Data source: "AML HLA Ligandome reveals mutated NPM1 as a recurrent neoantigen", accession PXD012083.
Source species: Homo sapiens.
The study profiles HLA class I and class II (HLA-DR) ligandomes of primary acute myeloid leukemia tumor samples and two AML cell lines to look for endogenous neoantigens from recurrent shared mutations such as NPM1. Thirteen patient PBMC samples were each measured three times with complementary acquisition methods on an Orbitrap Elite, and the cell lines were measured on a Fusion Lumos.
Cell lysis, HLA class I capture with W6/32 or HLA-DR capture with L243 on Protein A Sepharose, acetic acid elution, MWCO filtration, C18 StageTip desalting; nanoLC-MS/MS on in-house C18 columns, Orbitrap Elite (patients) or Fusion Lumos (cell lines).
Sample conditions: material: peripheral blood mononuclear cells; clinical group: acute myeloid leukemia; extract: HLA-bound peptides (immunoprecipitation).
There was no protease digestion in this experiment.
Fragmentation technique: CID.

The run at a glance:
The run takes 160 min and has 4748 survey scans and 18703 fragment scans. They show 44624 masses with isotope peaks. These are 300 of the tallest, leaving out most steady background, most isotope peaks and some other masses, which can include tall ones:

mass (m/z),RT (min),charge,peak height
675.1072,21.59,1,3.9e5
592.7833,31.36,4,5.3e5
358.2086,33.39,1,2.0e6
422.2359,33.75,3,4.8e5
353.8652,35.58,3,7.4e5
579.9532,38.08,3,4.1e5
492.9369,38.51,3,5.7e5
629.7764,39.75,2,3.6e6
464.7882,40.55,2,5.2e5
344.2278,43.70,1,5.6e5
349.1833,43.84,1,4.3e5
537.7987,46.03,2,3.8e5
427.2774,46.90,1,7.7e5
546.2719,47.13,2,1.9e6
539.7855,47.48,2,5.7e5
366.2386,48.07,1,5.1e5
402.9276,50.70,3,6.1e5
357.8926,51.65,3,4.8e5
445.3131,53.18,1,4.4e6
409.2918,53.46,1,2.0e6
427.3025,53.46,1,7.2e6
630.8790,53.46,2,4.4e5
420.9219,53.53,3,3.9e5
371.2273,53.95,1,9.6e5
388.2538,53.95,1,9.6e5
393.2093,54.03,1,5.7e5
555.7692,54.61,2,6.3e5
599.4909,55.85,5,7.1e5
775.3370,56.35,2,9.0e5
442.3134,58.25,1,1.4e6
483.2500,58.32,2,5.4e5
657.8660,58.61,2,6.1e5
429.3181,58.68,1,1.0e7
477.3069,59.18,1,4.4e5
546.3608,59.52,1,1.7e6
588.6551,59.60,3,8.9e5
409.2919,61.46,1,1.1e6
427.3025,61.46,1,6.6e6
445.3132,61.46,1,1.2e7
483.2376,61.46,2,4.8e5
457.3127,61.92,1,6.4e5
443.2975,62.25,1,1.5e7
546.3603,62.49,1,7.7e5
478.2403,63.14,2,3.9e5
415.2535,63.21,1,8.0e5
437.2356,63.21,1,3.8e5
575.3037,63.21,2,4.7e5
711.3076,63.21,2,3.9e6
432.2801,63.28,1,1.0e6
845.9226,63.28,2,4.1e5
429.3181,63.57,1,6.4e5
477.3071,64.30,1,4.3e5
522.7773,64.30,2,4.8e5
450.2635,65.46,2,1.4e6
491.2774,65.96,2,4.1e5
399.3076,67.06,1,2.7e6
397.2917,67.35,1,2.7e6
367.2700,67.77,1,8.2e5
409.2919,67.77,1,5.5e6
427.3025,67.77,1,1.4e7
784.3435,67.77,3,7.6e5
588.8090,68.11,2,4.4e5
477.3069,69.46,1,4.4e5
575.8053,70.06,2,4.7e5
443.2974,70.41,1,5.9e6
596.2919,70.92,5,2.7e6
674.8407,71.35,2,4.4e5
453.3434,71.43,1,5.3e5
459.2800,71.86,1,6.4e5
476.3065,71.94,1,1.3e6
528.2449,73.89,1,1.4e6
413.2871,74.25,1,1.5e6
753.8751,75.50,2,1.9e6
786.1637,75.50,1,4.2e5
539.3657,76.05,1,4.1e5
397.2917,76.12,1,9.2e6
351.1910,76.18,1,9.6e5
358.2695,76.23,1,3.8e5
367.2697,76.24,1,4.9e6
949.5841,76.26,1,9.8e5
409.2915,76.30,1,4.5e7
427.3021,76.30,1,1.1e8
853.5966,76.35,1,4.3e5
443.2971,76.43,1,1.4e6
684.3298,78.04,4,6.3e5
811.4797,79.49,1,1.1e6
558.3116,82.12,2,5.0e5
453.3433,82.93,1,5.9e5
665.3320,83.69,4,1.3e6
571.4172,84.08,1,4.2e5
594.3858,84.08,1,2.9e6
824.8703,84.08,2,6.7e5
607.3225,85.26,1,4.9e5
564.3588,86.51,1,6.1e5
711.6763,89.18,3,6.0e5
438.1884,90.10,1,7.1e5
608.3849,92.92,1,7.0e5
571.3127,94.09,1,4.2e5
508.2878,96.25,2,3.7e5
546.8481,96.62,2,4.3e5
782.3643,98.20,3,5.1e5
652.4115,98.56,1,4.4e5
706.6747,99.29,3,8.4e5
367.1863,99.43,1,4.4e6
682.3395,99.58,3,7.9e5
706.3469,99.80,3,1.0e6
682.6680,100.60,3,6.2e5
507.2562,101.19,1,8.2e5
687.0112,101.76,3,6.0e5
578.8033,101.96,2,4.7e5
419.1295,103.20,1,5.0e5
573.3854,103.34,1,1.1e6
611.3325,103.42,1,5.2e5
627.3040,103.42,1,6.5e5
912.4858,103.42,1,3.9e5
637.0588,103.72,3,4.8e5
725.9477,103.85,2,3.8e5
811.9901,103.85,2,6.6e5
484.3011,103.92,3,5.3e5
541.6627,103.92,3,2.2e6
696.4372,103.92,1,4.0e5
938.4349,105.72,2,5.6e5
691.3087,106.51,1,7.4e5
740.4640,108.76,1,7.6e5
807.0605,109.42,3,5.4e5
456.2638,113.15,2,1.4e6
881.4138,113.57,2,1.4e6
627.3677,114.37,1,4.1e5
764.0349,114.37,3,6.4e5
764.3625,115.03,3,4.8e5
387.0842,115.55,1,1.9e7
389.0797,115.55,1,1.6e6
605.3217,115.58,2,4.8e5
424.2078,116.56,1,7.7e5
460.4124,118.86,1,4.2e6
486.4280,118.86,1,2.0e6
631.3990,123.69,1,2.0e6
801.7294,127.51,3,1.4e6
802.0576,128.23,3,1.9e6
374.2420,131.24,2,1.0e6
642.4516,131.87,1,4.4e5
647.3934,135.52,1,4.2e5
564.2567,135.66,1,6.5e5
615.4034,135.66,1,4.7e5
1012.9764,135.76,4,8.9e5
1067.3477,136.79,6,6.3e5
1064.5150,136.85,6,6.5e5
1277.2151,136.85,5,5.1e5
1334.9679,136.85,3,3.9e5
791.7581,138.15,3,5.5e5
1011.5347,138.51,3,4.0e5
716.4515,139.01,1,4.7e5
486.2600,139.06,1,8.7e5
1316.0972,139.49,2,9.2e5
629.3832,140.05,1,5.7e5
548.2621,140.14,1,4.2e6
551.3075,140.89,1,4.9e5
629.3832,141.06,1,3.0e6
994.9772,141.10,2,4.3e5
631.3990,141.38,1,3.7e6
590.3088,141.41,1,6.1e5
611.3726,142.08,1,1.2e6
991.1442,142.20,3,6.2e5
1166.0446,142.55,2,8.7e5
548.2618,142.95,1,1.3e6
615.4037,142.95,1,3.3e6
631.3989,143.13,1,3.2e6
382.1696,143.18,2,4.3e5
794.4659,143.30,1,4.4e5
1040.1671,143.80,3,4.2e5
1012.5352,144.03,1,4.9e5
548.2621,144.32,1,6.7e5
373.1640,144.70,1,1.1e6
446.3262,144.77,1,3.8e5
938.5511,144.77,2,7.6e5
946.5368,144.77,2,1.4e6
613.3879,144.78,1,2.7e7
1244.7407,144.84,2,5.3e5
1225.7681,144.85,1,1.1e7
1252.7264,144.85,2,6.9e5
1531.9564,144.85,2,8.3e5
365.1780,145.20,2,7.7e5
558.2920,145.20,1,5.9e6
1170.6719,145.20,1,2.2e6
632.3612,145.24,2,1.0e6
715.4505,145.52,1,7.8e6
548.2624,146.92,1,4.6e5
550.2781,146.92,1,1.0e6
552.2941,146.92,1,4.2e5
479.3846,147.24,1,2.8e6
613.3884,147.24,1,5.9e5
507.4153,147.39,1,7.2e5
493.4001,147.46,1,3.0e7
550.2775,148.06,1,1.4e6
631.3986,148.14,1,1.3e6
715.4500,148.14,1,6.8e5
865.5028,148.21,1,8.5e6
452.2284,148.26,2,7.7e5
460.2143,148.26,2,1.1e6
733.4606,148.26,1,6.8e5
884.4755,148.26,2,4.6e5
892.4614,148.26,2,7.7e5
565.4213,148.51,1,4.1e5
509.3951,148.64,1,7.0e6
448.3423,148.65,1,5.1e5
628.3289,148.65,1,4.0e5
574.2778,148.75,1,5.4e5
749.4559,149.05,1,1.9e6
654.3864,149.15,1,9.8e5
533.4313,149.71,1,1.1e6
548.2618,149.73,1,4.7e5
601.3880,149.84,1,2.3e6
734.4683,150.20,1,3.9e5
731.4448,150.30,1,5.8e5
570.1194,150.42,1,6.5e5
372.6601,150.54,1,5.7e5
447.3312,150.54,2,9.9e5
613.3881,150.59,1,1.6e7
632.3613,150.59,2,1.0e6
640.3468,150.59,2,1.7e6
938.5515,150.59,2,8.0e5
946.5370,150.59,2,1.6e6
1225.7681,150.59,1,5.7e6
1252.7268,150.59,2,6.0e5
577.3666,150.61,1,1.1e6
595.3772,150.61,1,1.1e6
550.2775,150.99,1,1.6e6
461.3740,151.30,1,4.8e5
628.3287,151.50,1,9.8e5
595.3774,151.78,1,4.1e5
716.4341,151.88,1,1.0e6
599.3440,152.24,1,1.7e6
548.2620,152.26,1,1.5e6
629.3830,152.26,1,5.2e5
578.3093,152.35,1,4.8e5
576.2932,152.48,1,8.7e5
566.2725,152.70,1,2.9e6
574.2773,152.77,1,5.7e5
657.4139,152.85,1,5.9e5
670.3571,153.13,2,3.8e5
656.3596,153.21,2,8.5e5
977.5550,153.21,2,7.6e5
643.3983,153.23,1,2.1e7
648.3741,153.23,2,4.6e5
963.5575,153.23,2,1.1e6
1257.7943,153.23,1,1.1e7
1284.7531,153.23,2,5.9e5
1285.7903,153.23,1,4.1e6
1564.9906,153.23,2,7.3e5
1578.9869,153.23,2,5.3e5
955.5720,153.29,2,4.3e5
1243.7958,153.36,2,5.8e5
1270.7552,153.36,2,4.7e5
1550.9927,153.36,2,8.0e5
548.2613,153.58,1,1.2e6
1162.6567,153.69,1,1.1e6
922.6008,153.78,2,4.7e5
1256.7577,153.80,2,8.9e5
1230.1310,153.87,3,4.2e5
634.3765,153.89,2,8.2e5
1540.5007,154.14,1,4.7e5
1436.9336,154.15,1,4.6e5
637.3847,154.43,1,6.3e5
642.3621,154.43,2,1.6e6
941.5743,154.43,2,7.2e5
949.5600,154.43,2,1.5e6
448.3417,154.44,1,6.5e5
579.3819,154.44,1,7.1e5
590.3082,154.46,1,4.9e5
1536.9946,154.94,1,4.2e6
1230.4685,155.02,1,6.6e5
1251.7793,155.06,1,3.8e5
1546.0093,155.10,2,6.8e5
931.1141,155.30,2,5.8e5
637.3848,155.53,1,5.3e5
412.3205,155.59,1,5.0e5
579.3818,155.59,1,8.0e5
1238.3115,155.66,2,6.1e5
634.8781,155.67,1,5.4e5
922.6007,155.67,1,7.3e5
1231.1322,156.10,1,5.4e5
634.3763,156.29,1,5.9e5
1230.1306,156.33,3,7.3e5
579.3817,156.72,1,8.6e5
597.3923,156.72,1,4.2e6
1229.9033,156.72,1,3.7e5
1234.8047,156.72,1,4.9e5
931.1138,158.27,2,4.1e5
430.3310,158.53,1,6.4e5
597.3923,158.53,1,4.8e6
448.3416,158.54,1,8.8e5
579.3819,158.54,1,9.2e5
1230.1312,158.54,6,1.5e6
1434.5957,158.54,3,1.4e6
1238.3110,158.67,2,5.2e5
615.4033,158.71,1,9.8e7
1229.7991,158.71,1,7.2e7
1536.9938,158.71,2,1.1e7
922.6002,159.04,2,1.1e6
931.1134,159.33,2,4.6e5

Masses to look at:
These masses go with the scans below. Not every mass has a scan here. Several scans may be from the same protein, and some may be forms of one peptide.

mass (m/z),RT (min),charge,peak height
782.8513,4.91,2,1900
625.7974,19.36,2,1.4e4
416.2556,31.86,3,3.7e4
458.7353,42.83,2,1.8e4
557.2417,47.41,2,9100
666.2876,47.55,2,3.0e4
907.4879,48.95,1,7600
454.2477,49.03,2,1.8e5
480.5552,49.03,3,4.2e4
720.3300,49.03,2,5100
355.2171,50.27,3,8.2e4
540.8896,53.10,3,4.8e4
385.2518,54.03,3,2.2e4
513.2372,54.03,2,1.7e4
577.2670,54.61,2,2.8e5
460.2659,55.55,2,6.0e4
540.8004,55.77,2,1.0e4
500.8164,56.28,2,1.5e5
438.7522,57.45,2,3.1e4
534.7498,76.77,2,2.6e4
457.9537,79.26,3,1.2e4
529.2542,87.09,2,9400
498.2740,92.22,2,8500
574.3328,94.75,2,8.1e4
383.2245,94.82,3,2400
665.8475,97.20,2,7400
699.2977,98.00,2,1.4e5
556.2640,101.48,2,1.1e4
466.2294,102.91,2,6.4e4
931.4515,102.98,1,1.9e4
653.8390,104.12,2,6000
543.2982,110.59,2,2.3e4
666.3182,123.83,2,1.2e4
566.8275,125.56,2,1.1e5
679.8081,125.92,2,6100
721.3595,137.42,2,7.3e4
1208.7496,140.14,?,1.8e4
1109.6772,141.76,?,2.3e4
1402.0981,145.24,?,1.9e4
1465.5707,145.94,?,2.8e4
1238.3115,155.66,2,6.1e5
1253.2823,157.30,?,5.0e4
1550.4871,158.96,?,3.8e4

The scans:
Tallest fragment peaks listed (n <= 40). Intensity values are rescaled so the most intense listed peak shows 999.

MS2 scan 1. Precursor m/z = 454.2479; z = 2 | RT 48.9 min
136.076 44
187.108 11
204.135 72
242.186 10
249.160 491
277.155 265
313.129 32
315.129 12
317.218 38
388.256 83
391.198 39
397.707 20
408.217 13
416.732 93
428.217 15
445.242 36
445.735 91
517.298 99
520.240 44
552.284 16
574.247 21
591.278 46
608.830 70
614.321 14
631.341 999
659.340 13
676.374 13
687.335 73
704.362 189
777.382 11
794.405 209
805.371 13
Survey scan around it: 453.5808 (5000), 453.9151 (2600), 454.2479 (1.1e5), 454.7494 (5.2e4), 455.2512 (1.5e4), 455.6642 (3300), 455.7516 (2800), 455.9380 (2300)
Best hit: IYNEALKG (secure)
Peak labels: [(204.135, "y2"), (317.218, "y3"), (388.256, "y4"), (517.298, "y5"), (631.341, "y6"), (794.405, "y7"), (397.707, "y7++"), (277.155, "b2"), (391.198, "b3"), (520.240, "b4"), (591.278, "b5"), (704.362, "b6"), (416.732, "b7++"), (187.108, "y2-NH3"), (777.382, "y7-NH3"), (574.247, "b5-NH3"), (687.335, "b6-NH3"), (408.217, "b7-NH3++"), (249.160, "a2"), (445.242, "p-H2O++"), (445.735, "p-NH3++"), (242.186, "LK internal"), (315.129, "NEA internal"), (428.217, "NEAL internal"), (136.076, "imm. Y")]

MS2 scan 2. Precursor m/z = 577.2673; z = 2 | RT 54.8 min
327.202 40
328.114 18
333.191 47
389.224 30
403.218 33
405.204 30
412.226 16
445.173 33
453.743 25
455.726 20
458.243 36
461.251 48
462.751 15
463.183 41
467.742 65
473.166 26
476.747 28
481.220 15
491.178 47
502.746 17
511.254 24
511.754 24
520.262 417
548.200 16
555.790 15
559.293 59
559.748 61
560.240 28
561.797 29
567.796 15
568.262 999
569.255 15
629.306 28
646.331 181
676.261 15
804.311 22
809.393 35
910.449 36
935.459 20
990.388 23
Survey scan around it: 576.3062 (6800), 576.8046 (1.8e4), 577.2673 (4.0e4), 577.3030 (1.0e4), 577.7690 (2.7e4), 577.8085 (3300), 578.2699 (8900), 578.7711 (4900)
Best hit: QDTYGQQWK (secure)
Peak labels: [(333.191, "y2"), (461.251, "y3"), (646.331, "y5"), (809.393, "y6"), (405.204, "y6++"), (910.449, "y7"), (455.726, "y7++"), (629.306, "y5-NH3"), (328.114, "b3-NH3"), (491.178, "b4-NH3"), (548.200, "b5-NH3"), (676.261, "b6-NH3"), (804.311, "b7-NH3"), (990.388, "b8-NH3"), (568.262, "p-H2O++")]

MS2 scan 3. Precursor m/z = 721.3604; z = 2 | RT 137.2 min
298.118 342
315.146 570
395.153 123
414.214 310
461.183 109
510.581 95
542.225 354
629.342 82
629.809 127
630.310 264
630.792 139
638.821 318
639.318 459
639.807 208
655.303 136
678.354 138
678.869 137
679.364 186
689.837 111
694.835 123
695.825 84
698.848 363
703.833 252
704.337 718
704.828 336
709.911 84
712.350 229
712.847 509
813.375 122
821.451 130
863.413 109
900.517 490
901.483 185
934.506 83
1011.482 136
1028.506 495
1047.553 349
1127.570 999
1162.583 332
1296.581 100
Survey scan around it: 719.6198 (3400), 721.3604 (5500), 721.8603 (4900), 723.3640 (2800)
Best hit: WQVKSGTIFDNF (secure)
Peak labels: [(395.153, "y3"), (542.225, "y4"), (655.303, "y5"), (813.375, "y7"), (1028.506, "y9"), (1127.570, "y10"), (315.146, "b2"), (414.214, "b3"), (629.342, "b5"), (1047.553, "b9"), (1162.583, "b10"), (638.821, "b11++"), (1011.482, "y9-NH3"), (298.118, "b2-NH3"), (629.809, "b11-H2O++"), (630.310, "b11-NH3++"), (712.350, "p-H2O++"), (712.847, "p-NH3++"), (639.318, "b11++ 13C")]

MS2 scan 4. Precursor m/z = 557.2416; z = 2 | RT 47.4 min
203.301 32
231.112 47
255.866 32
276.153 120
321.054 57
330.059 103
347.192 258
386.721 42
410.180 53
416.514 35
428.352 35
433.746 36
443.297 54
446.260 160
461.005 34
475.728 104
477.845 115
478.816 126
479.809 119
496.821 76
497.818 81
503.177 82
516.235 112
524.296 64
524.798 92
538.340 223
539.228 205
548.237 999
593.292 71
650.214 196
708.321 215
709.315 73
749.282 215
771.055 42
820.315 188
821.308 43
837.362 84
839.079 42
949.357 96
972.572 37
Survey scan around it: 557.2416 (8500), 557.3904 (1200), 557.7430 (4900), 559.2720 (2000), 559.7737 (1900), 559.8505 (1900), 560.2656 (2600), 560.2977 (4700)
Best hit: EFEDM(ox)VAEK (secure)
Peak labels: [(276.153, "y2"), (347.192, "y3"), (446.260, "y4"), (593.292, "y5"), (708.321, "y6"), (837.362, "y7"), (410.180, "y7-H2O++"), (503.177, "b4-H2O"), (650.214, "b5-H2O"), (749.282, "b6-H2O"), (820.315, "b7-H2O"), (949.357, "b8-H2O"), (548.237, "p-H2O++")]

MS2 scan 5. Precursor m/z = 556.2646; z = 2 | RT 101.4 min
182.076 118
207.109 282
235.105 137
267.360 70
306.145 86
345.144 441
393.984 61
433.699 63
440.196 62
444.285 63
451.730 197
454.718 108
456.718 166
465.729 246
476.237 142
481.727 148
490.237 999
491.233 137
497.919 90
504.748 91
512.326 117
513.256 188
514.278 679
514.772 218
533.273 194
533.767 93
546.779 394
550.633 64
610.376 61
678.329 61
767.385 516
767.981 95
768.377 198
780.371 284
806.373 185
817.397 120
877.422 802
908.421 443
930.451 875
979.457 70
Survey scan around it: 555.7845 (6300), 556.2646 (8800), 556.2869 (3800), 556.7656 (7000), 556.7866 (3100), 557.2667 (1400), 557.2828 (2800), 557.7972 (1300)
Best hit: SFAARSFYY (secure)
Peak labels: [(345.144, "y2"), (806.373, "y6"), (877.422, "y7"), (235.105, "b2"), (306.145, "b3"), (533.273, "b5"), (767.385, "b7"), (930.451, "b8"), (465.729, "b8++"), (456.718, "b8-H2O++")]

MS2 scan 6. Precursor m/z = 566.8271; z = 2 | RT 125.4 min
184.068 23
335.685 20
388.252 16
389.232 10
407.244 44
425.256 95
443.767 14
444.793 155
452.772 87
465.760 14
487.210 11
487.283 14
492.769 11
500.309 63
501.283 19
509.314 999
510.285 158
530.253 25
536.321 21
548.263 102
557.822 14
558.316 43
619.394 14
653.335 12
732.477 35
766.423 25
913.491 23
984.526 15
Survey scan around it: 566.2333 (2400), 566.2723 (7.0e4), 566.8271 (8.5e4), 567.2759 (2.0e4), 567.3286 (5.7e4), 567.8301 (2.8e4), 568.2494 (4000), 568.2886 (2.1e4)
Best hit: DERLRIFAL (secure)
Peak labels: [(619.394, "y5"), (732.477, "y6"), (444.793, "y7++"), (509.314, "y8++"), (335.685, "b5++"), (465.760, "b7++"), (501.283, "b8++"), (500.309, "y8-H2O++"), (653.335, "b5-NH3"), (766.423, "b6-NH3"), (913.491, "b7-NH3"), (984.526, "b8-NH3"), (492.769, "b8-NH3++"), (557.822, "p-H2O++"), (558.316, "p-NH3++")]

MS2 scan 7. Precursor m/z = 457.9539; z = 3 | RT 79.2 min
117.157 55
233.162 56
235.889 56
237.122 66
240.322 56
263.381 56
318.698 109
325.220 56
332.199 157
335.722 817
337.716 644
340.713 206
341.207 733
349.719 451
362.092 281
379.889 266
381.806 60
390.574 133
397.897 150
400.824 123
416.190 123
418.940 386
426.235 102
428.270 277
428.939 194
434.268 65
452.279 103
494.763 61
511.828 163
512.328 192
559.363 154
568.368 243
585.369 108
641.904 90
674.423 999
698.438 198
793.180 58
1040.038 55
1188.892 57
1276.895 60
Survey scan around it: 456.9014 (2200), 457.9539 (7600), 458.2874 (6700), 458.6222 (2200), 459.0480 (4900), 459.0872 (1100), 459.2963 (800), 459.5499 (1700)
Best hit: RVKTNVPVKLFA (probable)
Peak labels: [(237.122, "y2"), (674.423, "y6"), (337.716, "y6++"), (349.719, "b6++"), (511.828, "b9++"), (568.368, "b10++"), (641.904, "b11++"), (332.199, "y3-H2O"), (340.713, "b6-H2O++"), (341.207, "b6-NH3++"), (559.363, "b10-H2O++"), (452.279, "p-NH3+++"), (512.328, "b9++ 13C")]

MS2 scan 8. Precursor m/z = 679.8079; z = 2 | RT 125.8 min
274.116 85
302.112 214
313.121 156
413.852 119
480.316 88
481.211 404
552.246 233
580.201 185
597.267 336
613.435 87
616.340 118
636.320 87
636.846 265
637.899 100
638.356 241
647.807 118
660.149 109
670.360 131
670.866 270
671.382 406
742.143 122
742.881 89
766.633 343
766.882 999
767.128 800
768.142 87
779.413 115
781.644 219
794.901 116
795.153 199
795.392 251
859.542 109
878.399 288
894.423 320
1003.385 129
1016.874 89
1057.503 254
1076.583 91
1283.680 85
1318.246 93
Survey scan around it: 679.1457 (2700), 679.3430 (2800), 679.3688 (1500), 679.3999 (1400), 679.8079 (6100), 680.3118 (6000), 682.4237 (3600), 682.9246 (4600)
Best hit: DWYDVKAPAM(ox)F (secure)
Peak labels: [(313.121, "y2"), (481.211, "y4"), (552.246, "y5"), (779.413, "y7"), (894.423, "y8"), (1057.503, "y9"), (302.112, "b2"), (580.201, "b4"), (878.399, "b7"), (597.267, "b10++"), (616.340, "y6-CH4SO"), (274.116, "a2"), (647.807, "p-CH4SO++")]

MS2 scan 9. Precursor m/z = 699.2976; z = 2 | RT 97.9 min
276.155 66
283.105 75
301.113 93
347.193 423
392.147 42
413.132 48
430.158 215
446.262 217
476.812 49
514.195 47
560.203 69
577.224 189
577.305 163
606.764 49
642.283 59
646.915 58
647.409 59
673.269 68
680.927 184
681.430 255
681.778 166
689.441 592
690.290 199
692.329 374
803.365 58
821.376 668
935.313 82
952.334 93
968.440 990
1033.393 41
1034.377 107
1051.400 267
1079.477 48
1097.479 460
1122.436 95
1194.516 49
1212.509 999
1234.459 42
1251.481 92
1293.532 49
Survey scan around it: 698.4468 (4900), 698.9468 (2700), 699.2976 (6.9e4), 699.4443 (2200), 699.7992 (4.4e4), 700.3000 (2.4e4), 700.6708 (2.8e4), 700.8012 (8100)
Compared with scan 4, this peptide measures about 284.11 Da heavier. Shared peaks include scan 4's y2, y3 and y4.
Best hit: NADEFEDMVAEK (secure)
Peak labels: [(276.155, "y2"), (347.193, "y3"), (446.262, "y4"), (577.305, "y5"), (692.329, "y6"), (821.376, "y7"), (968.440, "y8"), (1097.479, "y9"), (1212.509, "y10"), (606.764, "y10++"), (642.283, "y11++"), (301.113, "b3"), (430.158, "b4"), (577.224, "b5"), (952.334, "b8"), (1051.400, "b9"), (1122.436, "b10"), (1251.481, "b11"), (803.365, "y7-H2O"), (1079.477, "y9-H2O"), (1194.516, "y10-H2O"), (283.105, "b3-H2O"), (413.132, "b4-NH3"), (560.203, "b5-NH3"), (935.313, "b8-NH3"), (1033.393, "b9-H2O"), (1034.377, "b9-NH3"), (1234.459, "b11-NH3"), (690.290, "p-H2O++"), (392.147, "DEF internal")]

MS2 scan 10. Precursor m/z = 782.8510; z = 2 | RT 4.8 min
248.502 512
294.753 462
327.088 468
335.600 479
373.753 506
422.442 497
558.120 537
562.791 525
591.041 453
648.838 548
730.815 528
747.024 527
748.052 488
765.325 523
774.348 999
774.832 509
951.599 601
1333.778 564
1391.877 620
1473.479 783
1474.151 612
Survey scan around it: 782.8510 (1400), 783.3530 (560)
Best hit: not identified

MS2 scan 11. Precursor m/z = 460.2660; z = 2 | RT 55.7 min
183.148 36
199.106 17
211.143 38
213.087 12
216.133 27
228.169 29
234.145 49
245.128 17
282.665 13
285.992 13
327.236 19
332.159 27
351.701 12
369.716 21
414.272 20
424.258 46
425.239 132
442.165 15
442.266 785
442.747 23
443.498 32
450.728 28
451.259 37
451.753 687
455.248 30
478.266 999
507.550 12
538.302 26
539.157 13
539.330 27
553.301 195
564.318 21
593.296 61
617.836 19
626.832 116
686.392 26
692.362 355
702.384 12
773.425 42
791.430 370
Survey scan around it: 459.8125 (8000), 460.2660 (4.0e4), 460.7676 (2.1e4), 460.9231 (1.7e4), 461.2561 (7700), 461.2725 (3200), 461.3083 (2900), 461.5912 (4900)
Best hit: KVVDPFSK (secure)
Peak labels: [(234.145, "y2"), (478.266, "y4"), (593.296, "y5"), (692.362, "y6"), (791.430, "y7"), (228.169, "b2"), (327.236, "b3"), (442.266, "b4"), (686.392, "b6"), (773.425, "b7"), (216.133, "y2-H2O"), (211.143, "b2-NH3"), (424.258, "b4-H2O"), (425.239, "b4-NH3"), (414.272, "a4"), (451.259, "p-H2O++"), (451.753, "p-NH3++"), (213.087, "DP internal"), (245.128, "PF internal"), (332.159, "PFS internal")]

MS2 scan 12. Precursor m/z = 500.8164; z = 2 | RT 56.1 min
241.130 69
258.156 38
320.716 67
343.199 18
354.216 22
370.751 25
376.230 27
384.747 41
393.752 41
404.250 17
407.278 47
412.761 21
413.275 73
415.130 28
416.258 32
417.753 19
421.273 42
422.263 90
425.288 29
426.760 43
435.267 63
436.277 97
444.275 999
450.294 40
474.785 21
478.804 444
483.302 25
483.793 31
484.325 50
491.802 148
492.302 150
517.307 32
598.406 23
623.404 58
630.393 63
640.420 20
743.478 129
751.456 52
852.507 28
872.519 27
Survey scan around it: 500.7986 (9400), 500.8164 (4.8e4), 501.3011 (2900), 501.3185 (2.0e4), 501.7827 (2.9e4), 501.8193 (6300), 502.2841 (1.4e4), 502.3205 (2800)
Best hit: TRILRQTL (secure)
Peak labels: [(517.307, "y4"), (630.393, "y5"), (743.478, "y6"), (450.294, "y7++"), (258.156, "b2"), (484.325, "b4"), (640.420, "b5"), (320.716, "b5++"), (384.747, "b6++"), (435.267, "b7++"), (343.199, "y3-H2O"), (241.130, "b2-NH3"), (354.216, "b3-NH3"), (623.404, "b5-NH3"), (751.456, "b6-NH3"), (376.230, "b6-NH3++"), (852.507, "b7-NH3"), (426.760, "b7-NH3++"), (492.302, "p-NH3++")]

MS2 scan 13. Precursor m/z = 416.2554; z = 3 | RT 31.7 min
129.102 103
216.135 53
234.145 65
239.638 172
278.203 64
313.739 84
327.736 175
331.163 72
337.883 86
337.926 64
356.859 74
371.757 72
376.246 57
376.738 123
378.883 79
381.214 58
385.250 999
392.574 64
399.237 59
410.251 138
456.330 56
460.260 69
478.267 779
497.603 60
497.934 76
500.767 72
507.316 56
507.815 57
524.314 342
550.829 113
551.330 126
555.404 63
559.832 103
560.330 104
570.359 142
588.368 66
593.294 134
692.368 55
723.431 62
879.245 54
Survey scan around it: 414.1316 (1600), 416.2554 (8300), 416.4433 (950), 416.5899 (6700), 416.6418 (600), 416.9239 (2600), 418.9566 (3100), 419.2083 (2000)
Relative to scan 11, this peptide measures about 327.23 Da heavier. Recurring here: scan 11's y2, y4, y5 and y6. Shifted by that mass: scan 11's b2 to 555.404 (b5 here).
Best hit: AKKKVVDPFSK (secure)
Peak labels: [(234.145, "y2"), (381.214, "y3"), (478.267, "y4"), (239.638, "y4++"), (593.294, "y5"), (692.368, "y6"), (524.314, "y9++"), (588.368, "y10++"), (392.574, "y10+++"), (456.330, "b4"), (555.404, "b5"), (278.203, "b5++"), (327.736, "b6++"), (385.250, "b7++"), (507.316, "b9++"), (550.829, "b10++"), (129.102, "y1-H2O"), (216.135, "y2-H2O"), (460.260, "y4-H2O"), (376.246, "b7-H2O++"), (376.738, "b7-NH3++"), (410.251, "p-H2O+++"), (507.815, "b9++ 13C"), (551.330, "b10++ 13C")]

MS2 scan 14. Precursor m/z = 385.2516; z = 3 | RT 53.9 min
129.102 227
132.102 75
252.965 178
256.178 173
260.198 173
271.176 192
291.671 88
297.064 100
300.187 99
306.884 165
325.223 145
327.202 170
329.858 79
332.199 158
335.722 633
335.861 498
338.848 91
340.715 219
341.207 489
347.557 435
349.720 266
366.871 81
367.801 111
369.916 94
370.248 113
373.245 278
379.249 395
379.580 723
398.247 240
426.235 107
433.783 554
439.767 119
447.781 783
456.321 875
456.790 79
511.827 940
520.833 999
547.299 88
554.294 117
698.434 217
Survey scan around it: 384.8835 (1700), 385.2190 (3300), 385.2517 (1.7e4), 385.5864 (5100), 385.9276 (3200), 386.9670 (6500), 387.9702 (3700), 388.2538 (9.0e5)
Compared with scan 7, this peptide measures about 218.11 Da lighter. Recurring here: scan 7's b6++ and b9++. Shifted by that mass: scan 7's y6 to 456.321 (y4 here).
Best hit: RVKTNVPVKL (secure)
Peak labels: [(132.102, "y1"), (260.198, "y2"), (456.321, "y4"), (256.178, "b2"), (300.187, "b5++"), (698.434, "b6"), (349.720, "b6++"), (398.247, "b7++"), (447.781, "b8++"), (511.827, "b9++"), (291.671, "b5-NH3++"), (340.715, "b6-H2O++"), (341.207, "b6-NH3++"), (379.249, "p-H2O+++"), (379.580, "p-NH3+++"), (325.223, "PVK internal")]

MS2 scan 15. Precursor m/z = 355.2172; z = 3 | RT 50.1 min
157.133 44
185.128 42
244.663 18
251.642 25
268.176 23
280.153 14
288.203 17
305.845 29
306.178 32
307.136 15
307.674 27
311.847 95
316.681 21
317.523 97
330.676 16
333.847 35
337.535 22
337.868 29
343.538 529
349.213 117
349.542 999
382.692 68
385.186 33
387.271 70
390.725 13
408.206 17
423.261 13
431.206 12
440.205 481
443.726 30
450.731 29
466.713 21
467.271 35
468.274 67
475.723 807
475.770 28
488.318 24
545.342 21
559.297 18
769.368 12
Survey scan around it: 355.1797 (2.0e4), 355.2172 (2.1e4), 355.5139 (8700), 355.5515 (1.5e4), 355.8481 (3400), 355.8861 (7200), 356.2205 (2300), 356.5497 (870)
Best hit: KRFSGTVRL (secure)
Peak labels: [(288.203, "y2"), (387.271, "y3"), (488.318, "y4"), (244.663, "y4++"), (545.342, "y5"), (468.274, "y8++"), (268.176, "b2-NH3"), (251.642, "b4-NH3++"), (559.297, "b5-NH3"), (280.153, "b5-NH3++"), (330.676, "b6-NH3++"), (349.213, "p-H2O+++"), (349.542, "p-NH3+++")]

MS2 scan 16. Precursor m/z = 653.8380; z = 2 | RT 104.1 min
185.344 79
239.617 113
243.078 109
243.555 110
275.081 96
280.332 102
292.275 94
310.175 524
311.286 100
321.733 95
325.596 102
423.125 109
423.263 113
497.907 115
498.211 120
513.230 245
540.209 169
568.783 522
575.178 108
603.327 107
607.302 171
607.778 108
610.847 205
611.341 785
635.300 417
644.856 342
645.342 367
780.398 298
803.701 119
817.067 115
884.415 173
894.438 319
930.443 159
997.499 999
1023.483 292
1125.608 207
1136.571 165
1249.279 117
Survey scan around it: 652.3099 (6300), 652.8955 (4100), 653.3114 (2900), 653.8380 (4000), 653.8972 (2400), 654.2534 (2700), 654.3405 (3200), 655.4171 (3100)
Best hit: AVIENPEMLKY (secure)
Peak labels: [(310.175, "y2"), (423.263, "y3"), (780.398, "y6"), (894.438, "y7"), (1023.483, "y8"), (1136.571, "y9"), (568.783, "y9++"), (884.415, "b8"), (997.499, "b9"), (1125.608, "b10"), (607.302, "b6-NH3")]

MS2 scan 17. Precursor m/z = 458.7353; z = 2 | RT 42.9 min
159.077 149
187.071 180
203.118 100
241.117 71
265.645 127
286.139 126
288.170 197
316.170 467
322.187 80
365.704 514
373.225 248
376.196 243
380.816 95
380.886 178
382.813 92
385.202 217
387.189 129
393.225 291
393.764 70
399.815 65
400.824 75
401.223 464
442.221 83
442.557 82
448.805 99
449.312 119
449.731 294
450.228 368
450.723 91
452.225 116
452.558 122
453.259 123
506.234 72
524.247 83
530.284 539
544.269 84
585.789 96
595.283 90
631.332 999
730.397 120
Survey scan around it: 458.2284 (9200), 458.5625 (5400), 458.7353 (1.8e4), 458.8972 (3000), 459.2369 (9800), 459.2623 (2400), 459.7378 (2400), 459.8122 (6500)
Best hit: DAVTHARF (secure)
Peak labels: [(322.187, "y2"), (393.225, "y3"), (530.284, "y4"), (265.645, "y4++"), (631.332, "y5"), (316.170, "y5++"), (730.397, "y6"), (365.704, "y6++"), (401.223, "y7++"), (187.071, "b2"), (286.139, "b3"), (387.189, "b4"), (524.247, "b5"), (595.283, "b6"), (376.196, "b7++"), (506.234, "b5-H2O"), (159.077, "a2"), (449.731, "p-H2O++"), (450.228, "p-NH3++")]

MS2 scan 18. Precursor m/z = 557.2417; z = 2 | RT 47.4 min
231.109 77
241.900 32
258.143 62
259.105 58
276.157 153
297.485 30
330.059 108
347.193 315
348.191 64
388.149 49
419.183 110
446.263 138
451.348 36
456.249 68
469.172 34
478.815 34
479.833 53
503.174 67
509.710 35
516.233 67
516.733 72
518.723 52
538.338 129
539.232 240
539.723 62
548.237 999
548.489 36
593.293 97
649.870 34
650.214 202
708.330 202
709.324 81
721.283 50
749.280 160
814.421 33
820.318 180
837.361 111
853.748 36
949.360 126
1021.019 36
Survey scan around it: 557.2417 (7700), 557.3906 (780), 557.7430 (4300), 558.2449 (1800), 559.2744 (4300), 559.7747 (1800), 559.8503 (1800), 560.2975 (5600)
The same precursor as scan 4 and at about the same time. Shared peaks include scan 4's y2, y3, y4, y5, y6 and y7.
Best hit: EFEDM(ox)VAEK (secure)
Peak labels: [(276.157, "y2"), (347.193, "y3"), (446.263, "y4"), (593.293, "y5"), (708.330, "y6"), (837.361, "y7"), (419.183, "y7++"), (258.143, "y2-H2O"), (259.105, "b2-H2O"), (388.149, "b3-H2O"), (503.174, "b4-H2O"), (650.214, "b5-H2O"), (749.280, "b6-H2O"), (820.318, "b7-H2O"), (949.360, "b8-H2O"), (548.237, "p-H2O++")]

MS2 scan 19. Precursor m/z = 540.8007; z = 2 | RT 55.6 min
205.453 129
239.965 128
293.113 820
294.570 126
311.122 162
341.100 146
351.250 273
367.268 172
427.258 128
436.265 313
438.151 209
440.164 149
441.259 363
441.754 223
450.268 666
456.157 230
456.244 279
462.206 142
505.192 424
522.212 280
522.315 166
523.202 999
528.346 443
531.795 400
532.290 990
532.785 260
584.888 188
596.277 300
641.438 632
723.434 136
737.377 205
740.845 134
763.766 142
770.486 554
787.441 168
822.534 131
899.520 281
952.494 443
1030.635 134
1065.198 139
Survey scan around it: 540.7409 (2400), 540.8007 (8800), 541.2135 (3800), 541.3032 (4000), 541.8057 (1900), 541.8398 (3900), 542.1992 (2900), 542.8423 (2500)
Best hit: KSKAIIEEY (secure)
Peak labels: [(311.122, "y2"), (440.164, "y3"), (737.377, "y6"), (952.494, "y8"), (528.346, "b5"), (641.438, "b6"), (770.486, "b7"), (899.520, "b8"), (450.268, "b8++"), (293.113, "y2-H2O"), (441.259, "b8-H2O++"), (441.754, "b8-NH3++"), (531.795, "p-H2O++"), (532.290, "p-NH3++"), (427.258, "AIIE internal")]

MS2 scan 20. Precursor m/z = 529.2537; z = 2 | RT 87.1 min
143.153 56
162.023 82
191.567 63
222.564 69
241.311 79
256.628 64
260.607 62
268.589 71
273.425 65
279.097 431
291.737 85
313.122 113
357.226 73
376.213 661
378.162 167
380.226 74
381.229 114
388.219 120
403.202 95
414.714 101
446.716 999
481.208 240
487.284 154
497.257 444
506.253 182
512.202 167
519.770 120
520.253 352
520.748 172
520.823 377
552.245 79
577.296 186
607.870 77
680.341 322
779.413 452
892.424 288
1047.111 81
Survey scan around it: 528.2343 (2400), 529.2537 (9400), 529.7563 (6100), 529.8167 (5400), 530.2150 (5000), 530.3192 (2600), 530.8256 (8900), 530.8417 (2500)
Compared with scan 8, this peptide measures about 301.11 Da lighter. Shared peaks include scan 8's y2, y4, y5 and y7. Moved by the same mass, divided by the ion's charge: that scan's b4 to 279.097 (b2 here), b7 to 577.296 (b5 here), b10++ to 446.716 (b8++ here).
Best hit: YDVKAPAM(ox)F (secure)
Peak labels: [(313.122, "y2"), (481.208, "y4"), (552.245, "y5"), (680.341, "y6"), (779.413, "y7"), (279.097, "b2"), (378.162, "b3"), (506.253, "b4"), (577.296, "b5"), (892.424, "b8"), (446.716, "b8++"), (497.257, "p-CH4SO++"), (520.253, "p-H2O++"), (520.748, "p-NH3++")]

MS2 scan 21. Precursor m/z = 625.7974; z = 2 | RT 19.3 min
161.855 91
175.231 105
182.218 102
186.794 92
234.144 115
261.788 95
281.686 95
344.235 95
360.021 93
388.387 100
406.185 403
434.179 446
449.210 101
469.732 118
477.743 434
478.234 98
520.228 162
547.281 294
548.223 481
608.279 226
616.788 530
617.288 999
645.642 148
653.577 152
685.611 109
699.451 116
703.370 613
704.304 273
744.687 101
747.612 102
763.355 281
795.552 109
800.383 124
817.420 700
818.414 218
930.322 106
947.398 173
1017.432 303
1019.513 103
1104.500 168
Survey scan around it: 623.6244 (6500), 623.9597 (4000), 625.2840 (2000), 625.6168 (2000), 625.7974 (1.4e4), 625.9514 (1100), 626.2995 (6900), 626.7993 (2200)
Best hit: (pyro)-QNAHNGVNQASK (secure)
Peak labels: [(234.144, "y2"), (547.281, "y5"), (703.370, "y7"), (817.420, "y8"), (477.743, "y9++"), (434.179, "b4"), (548.223, "b5"), (704.304, "b7"), (1017.432, "b10"), (1104.500, "b11"), (800.383, "y8-NH3"), (406.185, "a4"), (520.228, "a5"), (616.788, "p-H2O++"), (617.288, "p-NH3++")]

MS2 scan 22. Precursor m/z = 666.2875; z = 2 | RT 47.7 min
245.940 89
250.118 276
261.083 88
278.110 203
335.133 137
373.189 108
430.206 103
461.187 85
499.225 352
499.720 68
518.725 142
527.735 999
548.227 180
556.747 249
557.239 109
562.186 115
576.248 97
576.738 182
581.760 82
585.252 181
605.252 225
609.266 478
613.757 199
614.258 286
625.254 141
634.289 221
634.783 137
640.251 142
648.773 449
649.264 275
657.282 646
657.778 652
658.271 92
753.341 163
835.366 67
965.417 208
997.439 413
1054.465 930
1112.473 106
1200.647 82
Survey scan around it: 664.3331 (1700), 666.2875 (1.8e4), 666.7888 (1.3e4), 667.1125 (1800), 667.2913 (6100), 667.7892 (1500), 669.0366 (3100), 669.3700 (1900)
Best hit: NYGPM(ox)KSGNFGGS (secure)
Peak labels: [(625.254, "y7"), (753.341, "y8"), (997.439, "y10"), (499.225, "y10++"), (1054.465, "y11"), (527.735, "y11++"), (609.266, "y12++"), (278.110, "b2"), (335.133, "b3"), (965.417, "b9"), (1112.473, "b10"), (556.747, "b10++"), (585.252, "b11++"), (613.757, "b12++"), (518.725, "y11-H2O++"), (261.083, "b2-NH3"), (562.186, "b5-NH3"), (548.227, "b10-NH3++"), (576.248, "b11-H2O++"), (576.738, "b11-NH3++"), (605.252, "b12-NH3++"), (250.118, "a2"), (634.289, "p-CH4SO++"), (657.282, "p-H2O++"), (657.778, "p-NH3++"), (373.189, "PM(ox)K internal"), (614.258, "b12++ 13C")]

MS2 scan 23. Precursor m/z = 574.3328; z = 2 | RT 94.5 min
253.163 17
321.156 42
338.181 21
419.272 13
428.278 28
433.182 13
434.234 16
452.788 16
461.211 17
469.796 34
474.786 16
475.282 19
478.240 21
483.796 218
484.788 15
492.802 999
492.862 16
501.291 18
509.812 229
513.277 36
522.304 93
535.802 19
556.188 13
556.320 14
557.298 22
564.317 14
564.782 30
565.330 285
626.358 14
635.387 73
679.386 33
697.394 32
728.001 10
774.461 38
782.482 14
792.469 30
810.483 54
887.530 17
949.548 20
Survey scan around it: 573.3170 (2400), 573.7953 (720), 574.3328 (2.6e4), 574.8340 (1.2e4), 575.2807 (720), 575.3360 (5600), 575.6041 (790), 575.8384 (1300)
Best hit: ENLRIALRY (secure)
Peak labels: [(338.181, "y2"), (522.304, "y4"), (635.387, "y5"), (452.788, "y7++"), (509.812, "y8++"), (513.277, "b4"), (626.358, "b5"), (697.394, "b6"), (810.483, "b7"), (483.796, "b8++"), (321.156, "y2-NH3"), (434.234, "y3-NH3"), (774.461, "y6-NH3"), (887.530, "y7-NH3"), (501.291, "y8-NH3++"), (679.386, "b6-H2O"), (792.469, "b7-H2O"), (949.548, "b8-NH3"), (474.786, "b8-H2O++"), (475.282, "b8-NH3++"), (782.482, "a7"), (565.330, "p-H2O++")]

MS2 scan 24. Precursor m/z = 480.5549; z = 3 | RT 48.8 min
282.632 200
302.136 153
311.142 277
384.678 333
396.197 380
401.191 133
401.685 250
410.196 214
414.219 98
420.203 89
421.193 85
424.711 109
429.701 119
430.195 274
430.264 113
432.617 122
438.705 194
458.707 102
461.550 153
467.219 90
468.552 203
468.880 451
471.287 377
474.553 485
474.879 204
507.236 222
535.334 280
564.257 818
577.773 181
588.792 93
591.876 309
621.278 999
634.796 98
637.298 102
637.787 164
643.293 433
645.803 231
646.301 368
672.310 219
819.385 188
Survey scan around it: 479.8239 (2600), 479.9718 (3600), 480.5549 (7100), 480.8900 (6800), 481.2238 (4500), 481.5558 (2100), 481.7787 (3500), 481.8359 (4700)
Best hit: GPMKSGNFGGSRNM (secure)
Peak labels: [(420.203, "y3"), (507.236, "y4"), (564.257, "y5"), (282.632, "y5++"), (621.278, "y6"), (311.142, "y6++"), (384.678, "y7++"), (577.773, "y11++"), (643.293, "y12++"), (461.550, "y13+++"), (414.219, "b4"), (672.310, "b7"), (819.385, "b8"), (410.196, "b8++"), (438.705, "b9++"), (467.219, "b10++"), (588.792, "b12++"), (645.803, "b13++"), (302.136, "y6-H2O++"), (401.191, "b8-H2O++"), (401.685, "b8-NH3++"), (429.701, "b9-H2O++"), (430.195, "b9-NH3++"), (458.707, "b10-NH3++"), (637.298, "b13-NH3++"), (474.553, "p-H2O+++"), (474.879, "p-NH3+++")]

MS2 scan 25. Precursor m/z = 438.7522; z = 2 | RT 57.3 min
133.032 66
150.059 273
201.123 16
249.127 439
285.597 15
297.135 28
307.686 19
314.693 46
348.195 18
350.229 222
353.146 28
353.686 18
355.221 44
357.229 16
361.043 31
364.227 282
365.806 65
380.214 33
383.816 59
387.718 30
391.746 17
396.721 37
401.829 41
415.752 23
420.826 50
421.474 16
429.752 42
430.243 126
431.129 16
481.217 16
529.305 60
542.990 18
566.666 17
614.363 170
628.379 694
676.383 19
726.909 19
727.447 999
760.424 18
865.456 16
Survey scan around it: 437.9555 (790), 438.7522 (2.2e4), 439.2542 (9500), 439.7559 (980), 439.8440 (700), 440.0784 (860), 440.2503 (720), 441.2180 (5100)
Best hit: ISRTAVVM (secure)
Peak labels: [(150.059, "y1"), (249.127, "y2"), (348.195, "y3"), (676.383, "y6"), (201.123, "b2"), (357.229, "b3"), (529.305, "b5"), (628.379, "b6"), (314.693, "b6++"), (727.447, "b7"), (364.227, "b7++"), (355.221, "b7-H2O++"), (429.752, "p-H2O++"), (430.243, "p-NH3++")]

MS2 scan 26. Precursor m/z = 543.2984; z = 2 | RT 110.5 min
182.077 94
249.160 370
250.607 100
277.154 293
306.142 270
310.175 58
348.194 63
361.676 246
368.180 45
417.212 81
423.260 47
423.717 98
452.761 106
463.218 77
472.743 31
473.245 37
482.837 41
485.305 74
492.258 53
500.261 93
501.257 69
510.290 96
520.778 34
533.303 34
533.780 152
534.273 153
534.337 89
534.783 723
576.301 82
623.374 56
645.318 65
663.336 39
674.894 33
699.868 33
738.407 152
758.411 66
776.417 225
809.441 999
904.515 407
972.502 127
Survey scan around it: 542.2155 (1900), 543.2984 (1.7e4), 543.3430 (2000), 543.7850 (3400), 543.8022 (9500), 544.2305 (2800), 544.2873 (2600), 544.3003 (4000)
Best hit: IYADLSLKY (secure)
Peak labels: [(310.175, "y2"), (423.260, "y3"), (510.290, "y4"), (623.374, "y5"), (738.407, "y6"), (809.441, "y7"), (972.502, "y8"), (277.154, "b2"), (348.194, "b3"), (463.218, "b4"), (576.301, "b5"), (663.336, "b6"), (776.417, "b7"), (904.515, "b8"), (452.761, "b8++"), (645.318, "b6-H2O"), (758.411, "b7-H2O"), (249.160, "a2"), (534.783, "p-NH3++")]

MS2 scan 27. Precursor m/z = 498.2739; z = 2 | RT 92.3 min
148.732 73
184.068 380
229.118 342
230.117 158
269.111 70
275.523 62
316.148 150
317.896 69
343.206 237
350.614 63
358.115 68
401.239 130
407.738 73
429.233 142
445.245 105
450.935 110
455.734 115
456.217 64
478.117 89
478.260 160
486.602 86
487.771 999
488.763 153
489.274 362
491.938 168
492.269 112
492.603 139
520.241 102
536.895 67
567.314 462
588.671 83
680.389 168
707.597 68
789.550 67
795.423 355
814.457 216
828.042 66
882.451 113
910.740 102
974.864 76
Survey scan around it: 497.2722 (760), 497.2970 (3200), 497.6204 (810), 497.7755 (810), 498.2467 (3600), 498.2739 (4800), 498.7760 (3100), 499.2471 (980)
Best hit: LSDLGKLSY (secure)
Peak labels: [(269.111, "y2"), (567.314, "y5"), (680.389, "y6"), (795.423, "y7"), (882.451, "y8"), (316.148, "b3"), (429.233, "b4"), (814.457, "b8"), (407.738, "b8++"), (492.269, "y4-H2O"), (401.239, "a4"), (489.274, "p-H2O++")]

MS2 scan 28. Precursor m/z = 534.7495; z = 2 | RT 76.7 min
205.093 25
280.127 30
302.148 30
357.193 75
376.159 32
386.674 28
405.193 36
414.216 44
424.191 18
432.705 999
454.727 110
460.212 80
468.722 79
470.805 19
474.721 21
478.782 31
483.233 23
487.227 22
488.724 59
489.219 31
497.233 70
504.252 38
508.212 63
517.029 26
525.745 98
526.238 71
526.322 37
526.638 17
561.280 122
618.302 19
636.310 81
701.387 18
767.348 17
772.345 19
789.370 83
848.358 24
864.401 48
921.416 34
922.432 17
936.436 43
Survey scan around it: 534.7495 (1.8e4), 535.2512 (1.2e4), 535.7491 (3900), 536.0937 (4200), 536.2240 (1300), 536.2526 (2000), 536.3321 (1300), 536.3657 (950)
Best hit: FGPMKGGNFGG (secure)
Peak labels: [(280.127, "y3"), (508.212, "y6"), (636.310, "y7"), (767.348, "y8"), (864.401, "y9"), (432.705, "y9++"), (921.416, "y10"), (302.148, "b3"), (561.280, "b5"), (618.302, "b6"), (789.370, "b8"), (936.436, "b9"), (468.722, "b9++"), (497.233, "b10++"), (376.159, "y4-H2O"), (424.191, "y9-NH3++"), (772.345, "b8-NH3"), (386.674, "b8-NH3++"), (460.212, "b9-NH3++"), (488.724, "b10-NH3++"), (525.745, "p-H2O++"), (526.238, "p-NH3++"), (357.193, "PMK internal"), (414.216, "GPMK internal")]

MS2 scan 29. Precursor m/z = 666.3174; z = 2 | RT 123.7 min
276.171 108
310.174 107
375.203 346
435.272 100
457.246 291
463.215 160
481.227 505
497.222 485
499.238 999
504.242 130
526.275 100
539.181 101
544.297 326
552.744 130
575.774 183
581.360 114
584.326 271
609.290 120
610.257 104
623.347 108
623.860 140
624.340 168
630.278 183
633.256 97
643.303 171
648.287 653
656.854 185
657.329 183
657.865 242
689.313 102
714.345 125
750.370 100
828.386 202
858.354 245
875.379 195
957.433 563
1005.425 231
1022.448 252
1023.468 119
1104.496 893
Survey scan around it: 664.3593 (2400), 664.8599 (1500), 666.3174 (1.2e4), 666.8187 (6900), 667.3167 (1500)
Best hit: NLFENAGEFKY (secure)
Peak labels: [(310.174, "y2"), (457.246, "y3"), (643.303, "y5"), (714.345, "y6"), (828.386, "y7"), (957.433, "y8"), (1104.496, "y9"), (552.744, "y9++"), (609.290, "y10++"), (375.203, "b3"), (504.242, "b4"), (689.313, "b6"), (875.379, "b8"), (1022.448, "b9"), (575.774, "b10++"), (858.354, "b8-NH3"), (1005.425, "b9-NH3"), (276.171, "FK internal")]

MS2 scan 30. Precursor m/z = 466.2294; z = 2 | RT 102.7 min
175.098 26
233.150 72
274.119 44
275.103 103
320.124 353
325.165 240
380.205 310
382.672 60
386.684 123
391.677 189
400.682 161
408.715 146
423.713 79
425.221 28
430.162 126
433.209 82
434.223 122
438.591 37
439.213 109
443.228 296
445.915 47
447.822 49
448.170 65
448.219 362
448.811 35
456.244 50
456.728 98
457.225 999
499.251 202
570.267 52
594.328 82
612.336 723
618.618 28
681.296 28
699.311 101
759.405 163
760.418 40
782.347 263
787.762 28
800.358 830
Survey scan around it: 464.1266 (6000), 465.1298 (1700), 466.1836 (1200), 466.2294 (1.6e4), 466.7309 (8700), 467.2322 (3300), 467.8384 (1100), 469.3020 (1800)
Best hit: DGFLHETL (secure)
Peak labels: [(233.150, "y2"), (499.251, "y4"), (612.336, "y5"), (759.405, "y6"), (380.205, "y6++"), (408.715, "y7++"), (320.124, "b3"), (433.209, "b4"), (570.267, "b5"), (699.311, "b6"), (800.358, "b7"), (400.682, "b7++"), (594.328, "y5-H2O"), (681.296, "b6-H2O"), (782.347, "b7-H2O"), (391.677, "b7-H2O++"), (457.225, "p-H2O++")]

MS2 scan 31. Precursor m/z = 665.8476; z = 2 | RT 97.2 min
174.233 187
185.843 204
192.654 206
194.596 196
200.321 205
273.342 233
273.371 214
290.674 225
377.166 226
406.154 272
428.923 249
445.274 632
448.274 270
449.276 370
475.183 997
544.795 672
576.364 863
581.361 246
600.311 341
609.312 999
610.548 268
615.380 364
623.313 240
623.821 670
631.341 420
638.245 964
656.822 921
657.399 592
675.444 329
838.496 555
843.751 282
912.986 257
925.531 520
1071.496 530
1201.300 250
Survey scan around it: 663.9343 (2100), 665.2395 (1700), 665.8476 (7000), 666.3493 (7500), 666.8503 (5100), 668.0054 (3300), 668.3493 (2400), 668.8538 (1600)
Best hit: (ac)-AEYSYVKSTKL (secure)
Peak labels: [(448.274, "y4"), (576.364, "y5"), (675.444, "y6"), (838.496, "y7"), (925.531, "y8"), (544.795, "y9++"), (609.312, "y10++"), (406.154, "b3"), (1071.496, "b9"), (600.311, "b10++"), (475.183, "b4-H2O"), (638.245, "b5-H2O"), (445.274, "KSTK internal")]

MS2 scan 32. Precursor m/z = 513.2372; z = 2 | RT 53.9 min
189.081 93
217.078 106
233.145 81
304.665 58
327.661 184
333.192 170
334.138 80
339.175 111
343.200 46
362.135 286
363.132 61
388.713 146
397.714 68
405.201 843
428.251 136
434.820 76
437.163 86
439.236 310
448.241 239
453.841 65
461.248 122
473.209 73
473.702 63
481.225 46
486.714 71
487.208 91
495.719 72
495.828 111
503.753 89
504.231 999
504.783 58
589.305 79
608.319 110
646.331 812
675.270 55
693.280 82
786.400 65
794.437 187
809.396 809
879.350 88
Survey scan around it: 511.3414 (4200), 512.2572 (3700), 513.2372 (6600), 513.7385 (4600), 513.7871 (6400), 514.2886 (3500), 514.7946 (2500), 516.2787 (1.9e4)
Relative to scan 2, this peptide measures about 128.06 Da lighter. The peaks in common include scan 2's y2, y3, y5, y6 and y6++.
Best hit: DTYGQQWK (secure)
Peak labels: [(333.192, "y2"), (461.248, "y3"), (589.305, "y4"), (646.331, "y5"), (809.396, "y6"), (405.201, "y6++"), (217.078, "b2"), (437.163, "b4"), (693.280, "b6"), (879.350, "b7"), (362.135, "b3-H2O"), (675.270, "b6-H2O"), (504.231, "p-H2O++")]

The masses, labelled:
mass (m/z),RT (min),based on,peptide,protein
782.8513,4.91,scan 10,unknown,-
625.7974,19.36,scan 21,(pyro)-QNAHNGVNQASK,SBSN
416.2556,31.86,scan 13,AKKKVVDPFSK,RPS3A
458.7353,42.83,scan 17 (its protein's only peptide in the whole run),DAVTHARF,GBF1 (rests on one peptide)
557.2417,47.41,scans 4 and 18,EFEDM(ox)VAEK,RPL10
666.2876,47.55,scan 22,NYGPM(ox)KSGNFGGS,HNRNPA2B1
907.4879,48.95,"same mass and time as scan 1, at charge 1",IYNEALKG,S100A6
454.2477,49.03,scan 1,IYNEALKG,S100A6
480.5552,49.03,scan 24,GPMKSGNFGGSRNM,HNRNPA2B1
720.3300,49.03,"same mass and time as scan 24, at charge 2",GPMKSGNFGGSRNM,HNRNPA2B1
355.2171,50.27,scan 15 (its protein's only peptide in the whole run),KRFSGTVRL,RPL10A (rests on one peptide)
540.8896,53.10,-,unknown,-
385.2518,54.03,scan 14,RVKTNVPVKL,RALY
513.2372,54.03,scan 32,DTYGQQWK,HNRNPR
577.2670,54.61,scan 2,QDTYGQQWK,HNRNPR
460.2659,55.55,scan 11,KVVDPFSK,RPS3A
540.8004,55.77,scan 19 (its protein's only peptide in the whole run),KSKAIIEEY,EIF4G1 (rests on one peptide)
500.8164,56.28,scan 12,TRILRQTL,PSMB10
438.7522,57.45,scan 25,ISRTAVVM,SF3B1
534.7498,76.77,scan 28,FGPMKGGNFGG,HNRNPA1 (or a close relative)
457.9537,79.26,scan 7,RVKTNVPVKLFA,RALY
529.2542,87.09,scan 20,YDVKAPAM(ox)F,RPS3A
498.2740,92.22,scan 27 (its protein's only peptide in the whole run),LSDLGKLSY,KAT8 (rests on one peptide)
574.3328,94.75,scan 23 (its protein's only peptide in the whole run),ENLRIALRY,HLA-H (rests on one peptide)
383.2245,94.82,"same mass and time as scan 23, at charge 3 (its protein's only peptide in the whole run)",ENLRIALRY,HLA-H (rests on one peptide)
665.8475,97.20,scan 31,(ac)-AEYSYVKSTKL,FRG1
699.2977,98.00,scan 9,NADEFEDMVAEK,RPL10
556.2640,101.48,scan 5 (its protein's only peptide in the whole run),SFAARSFYY,FASN (rests on one peptide)
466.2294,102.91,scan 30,DGFLHETL,FRG1
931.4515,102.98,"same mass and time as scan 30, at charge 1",DGFLHETL,FRG1
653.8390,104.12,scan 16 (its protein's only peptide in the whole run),AVIENPEMLKY,HIRA (rests on one peptide)
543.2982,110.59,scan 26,IYADLSLKY,TMX2
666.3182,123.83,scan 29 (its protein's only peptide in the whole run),NLFENAGEFKY,DUSP6 (rests on one peptide)
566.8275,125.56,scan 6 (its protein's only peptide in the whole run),DERLRIFAL,NUP98 (rests on one peptide)
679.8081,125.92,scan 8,DWYDVKAPAM(ox)F,RPS3A
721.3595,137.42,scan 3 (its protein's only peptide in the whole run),WQVKSGTIFDNF,CALR (rests on one peptide)
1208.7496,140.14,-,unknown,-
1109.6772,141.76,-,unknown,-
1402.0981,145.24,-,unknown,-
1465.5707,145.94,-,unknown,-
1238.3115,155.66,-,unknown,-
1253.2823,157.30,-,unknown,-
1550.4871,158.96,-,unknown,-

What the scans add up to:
- Scans 2 and 32: 2 peptides of Heterogeneous nuclear ribonucleoprotein R (HNRNPR, O43390). These scans cover residues 625-633 of its 633 residues.
- Scans 4, 9 and 18: 2 peptides of Large ribosomal subunit protein uL16 (RPL10, P27635). These scans cover residues 177-188 of its 214 residues.
- Scans 7 and 14: 2 peptides of RNA-binding protein Raly (RALY, Q9UKM9). These scans cover residues 157-168 of its 306 residues.
- Scans 8, 11, 13 and 20: 4 peptides of Small ribosomal subunit protein eS1 (RPS3A, P61247). These scans cover residues 17-27 and 29-39 of its 264 residues.
- Scans 22 and 24: 2 peptides of Heterogeneous nuclear ribonucleoproteins A2/B1 (HNRNPA2B1, P22626). These scans cover residues 312-327 of its 353 residues.
- Scans 30 and 31: 2 peptides of Protein FRG1 (FRG1, Q14331). These scans cover residues 2-12 and 237-244 of its 258 residues.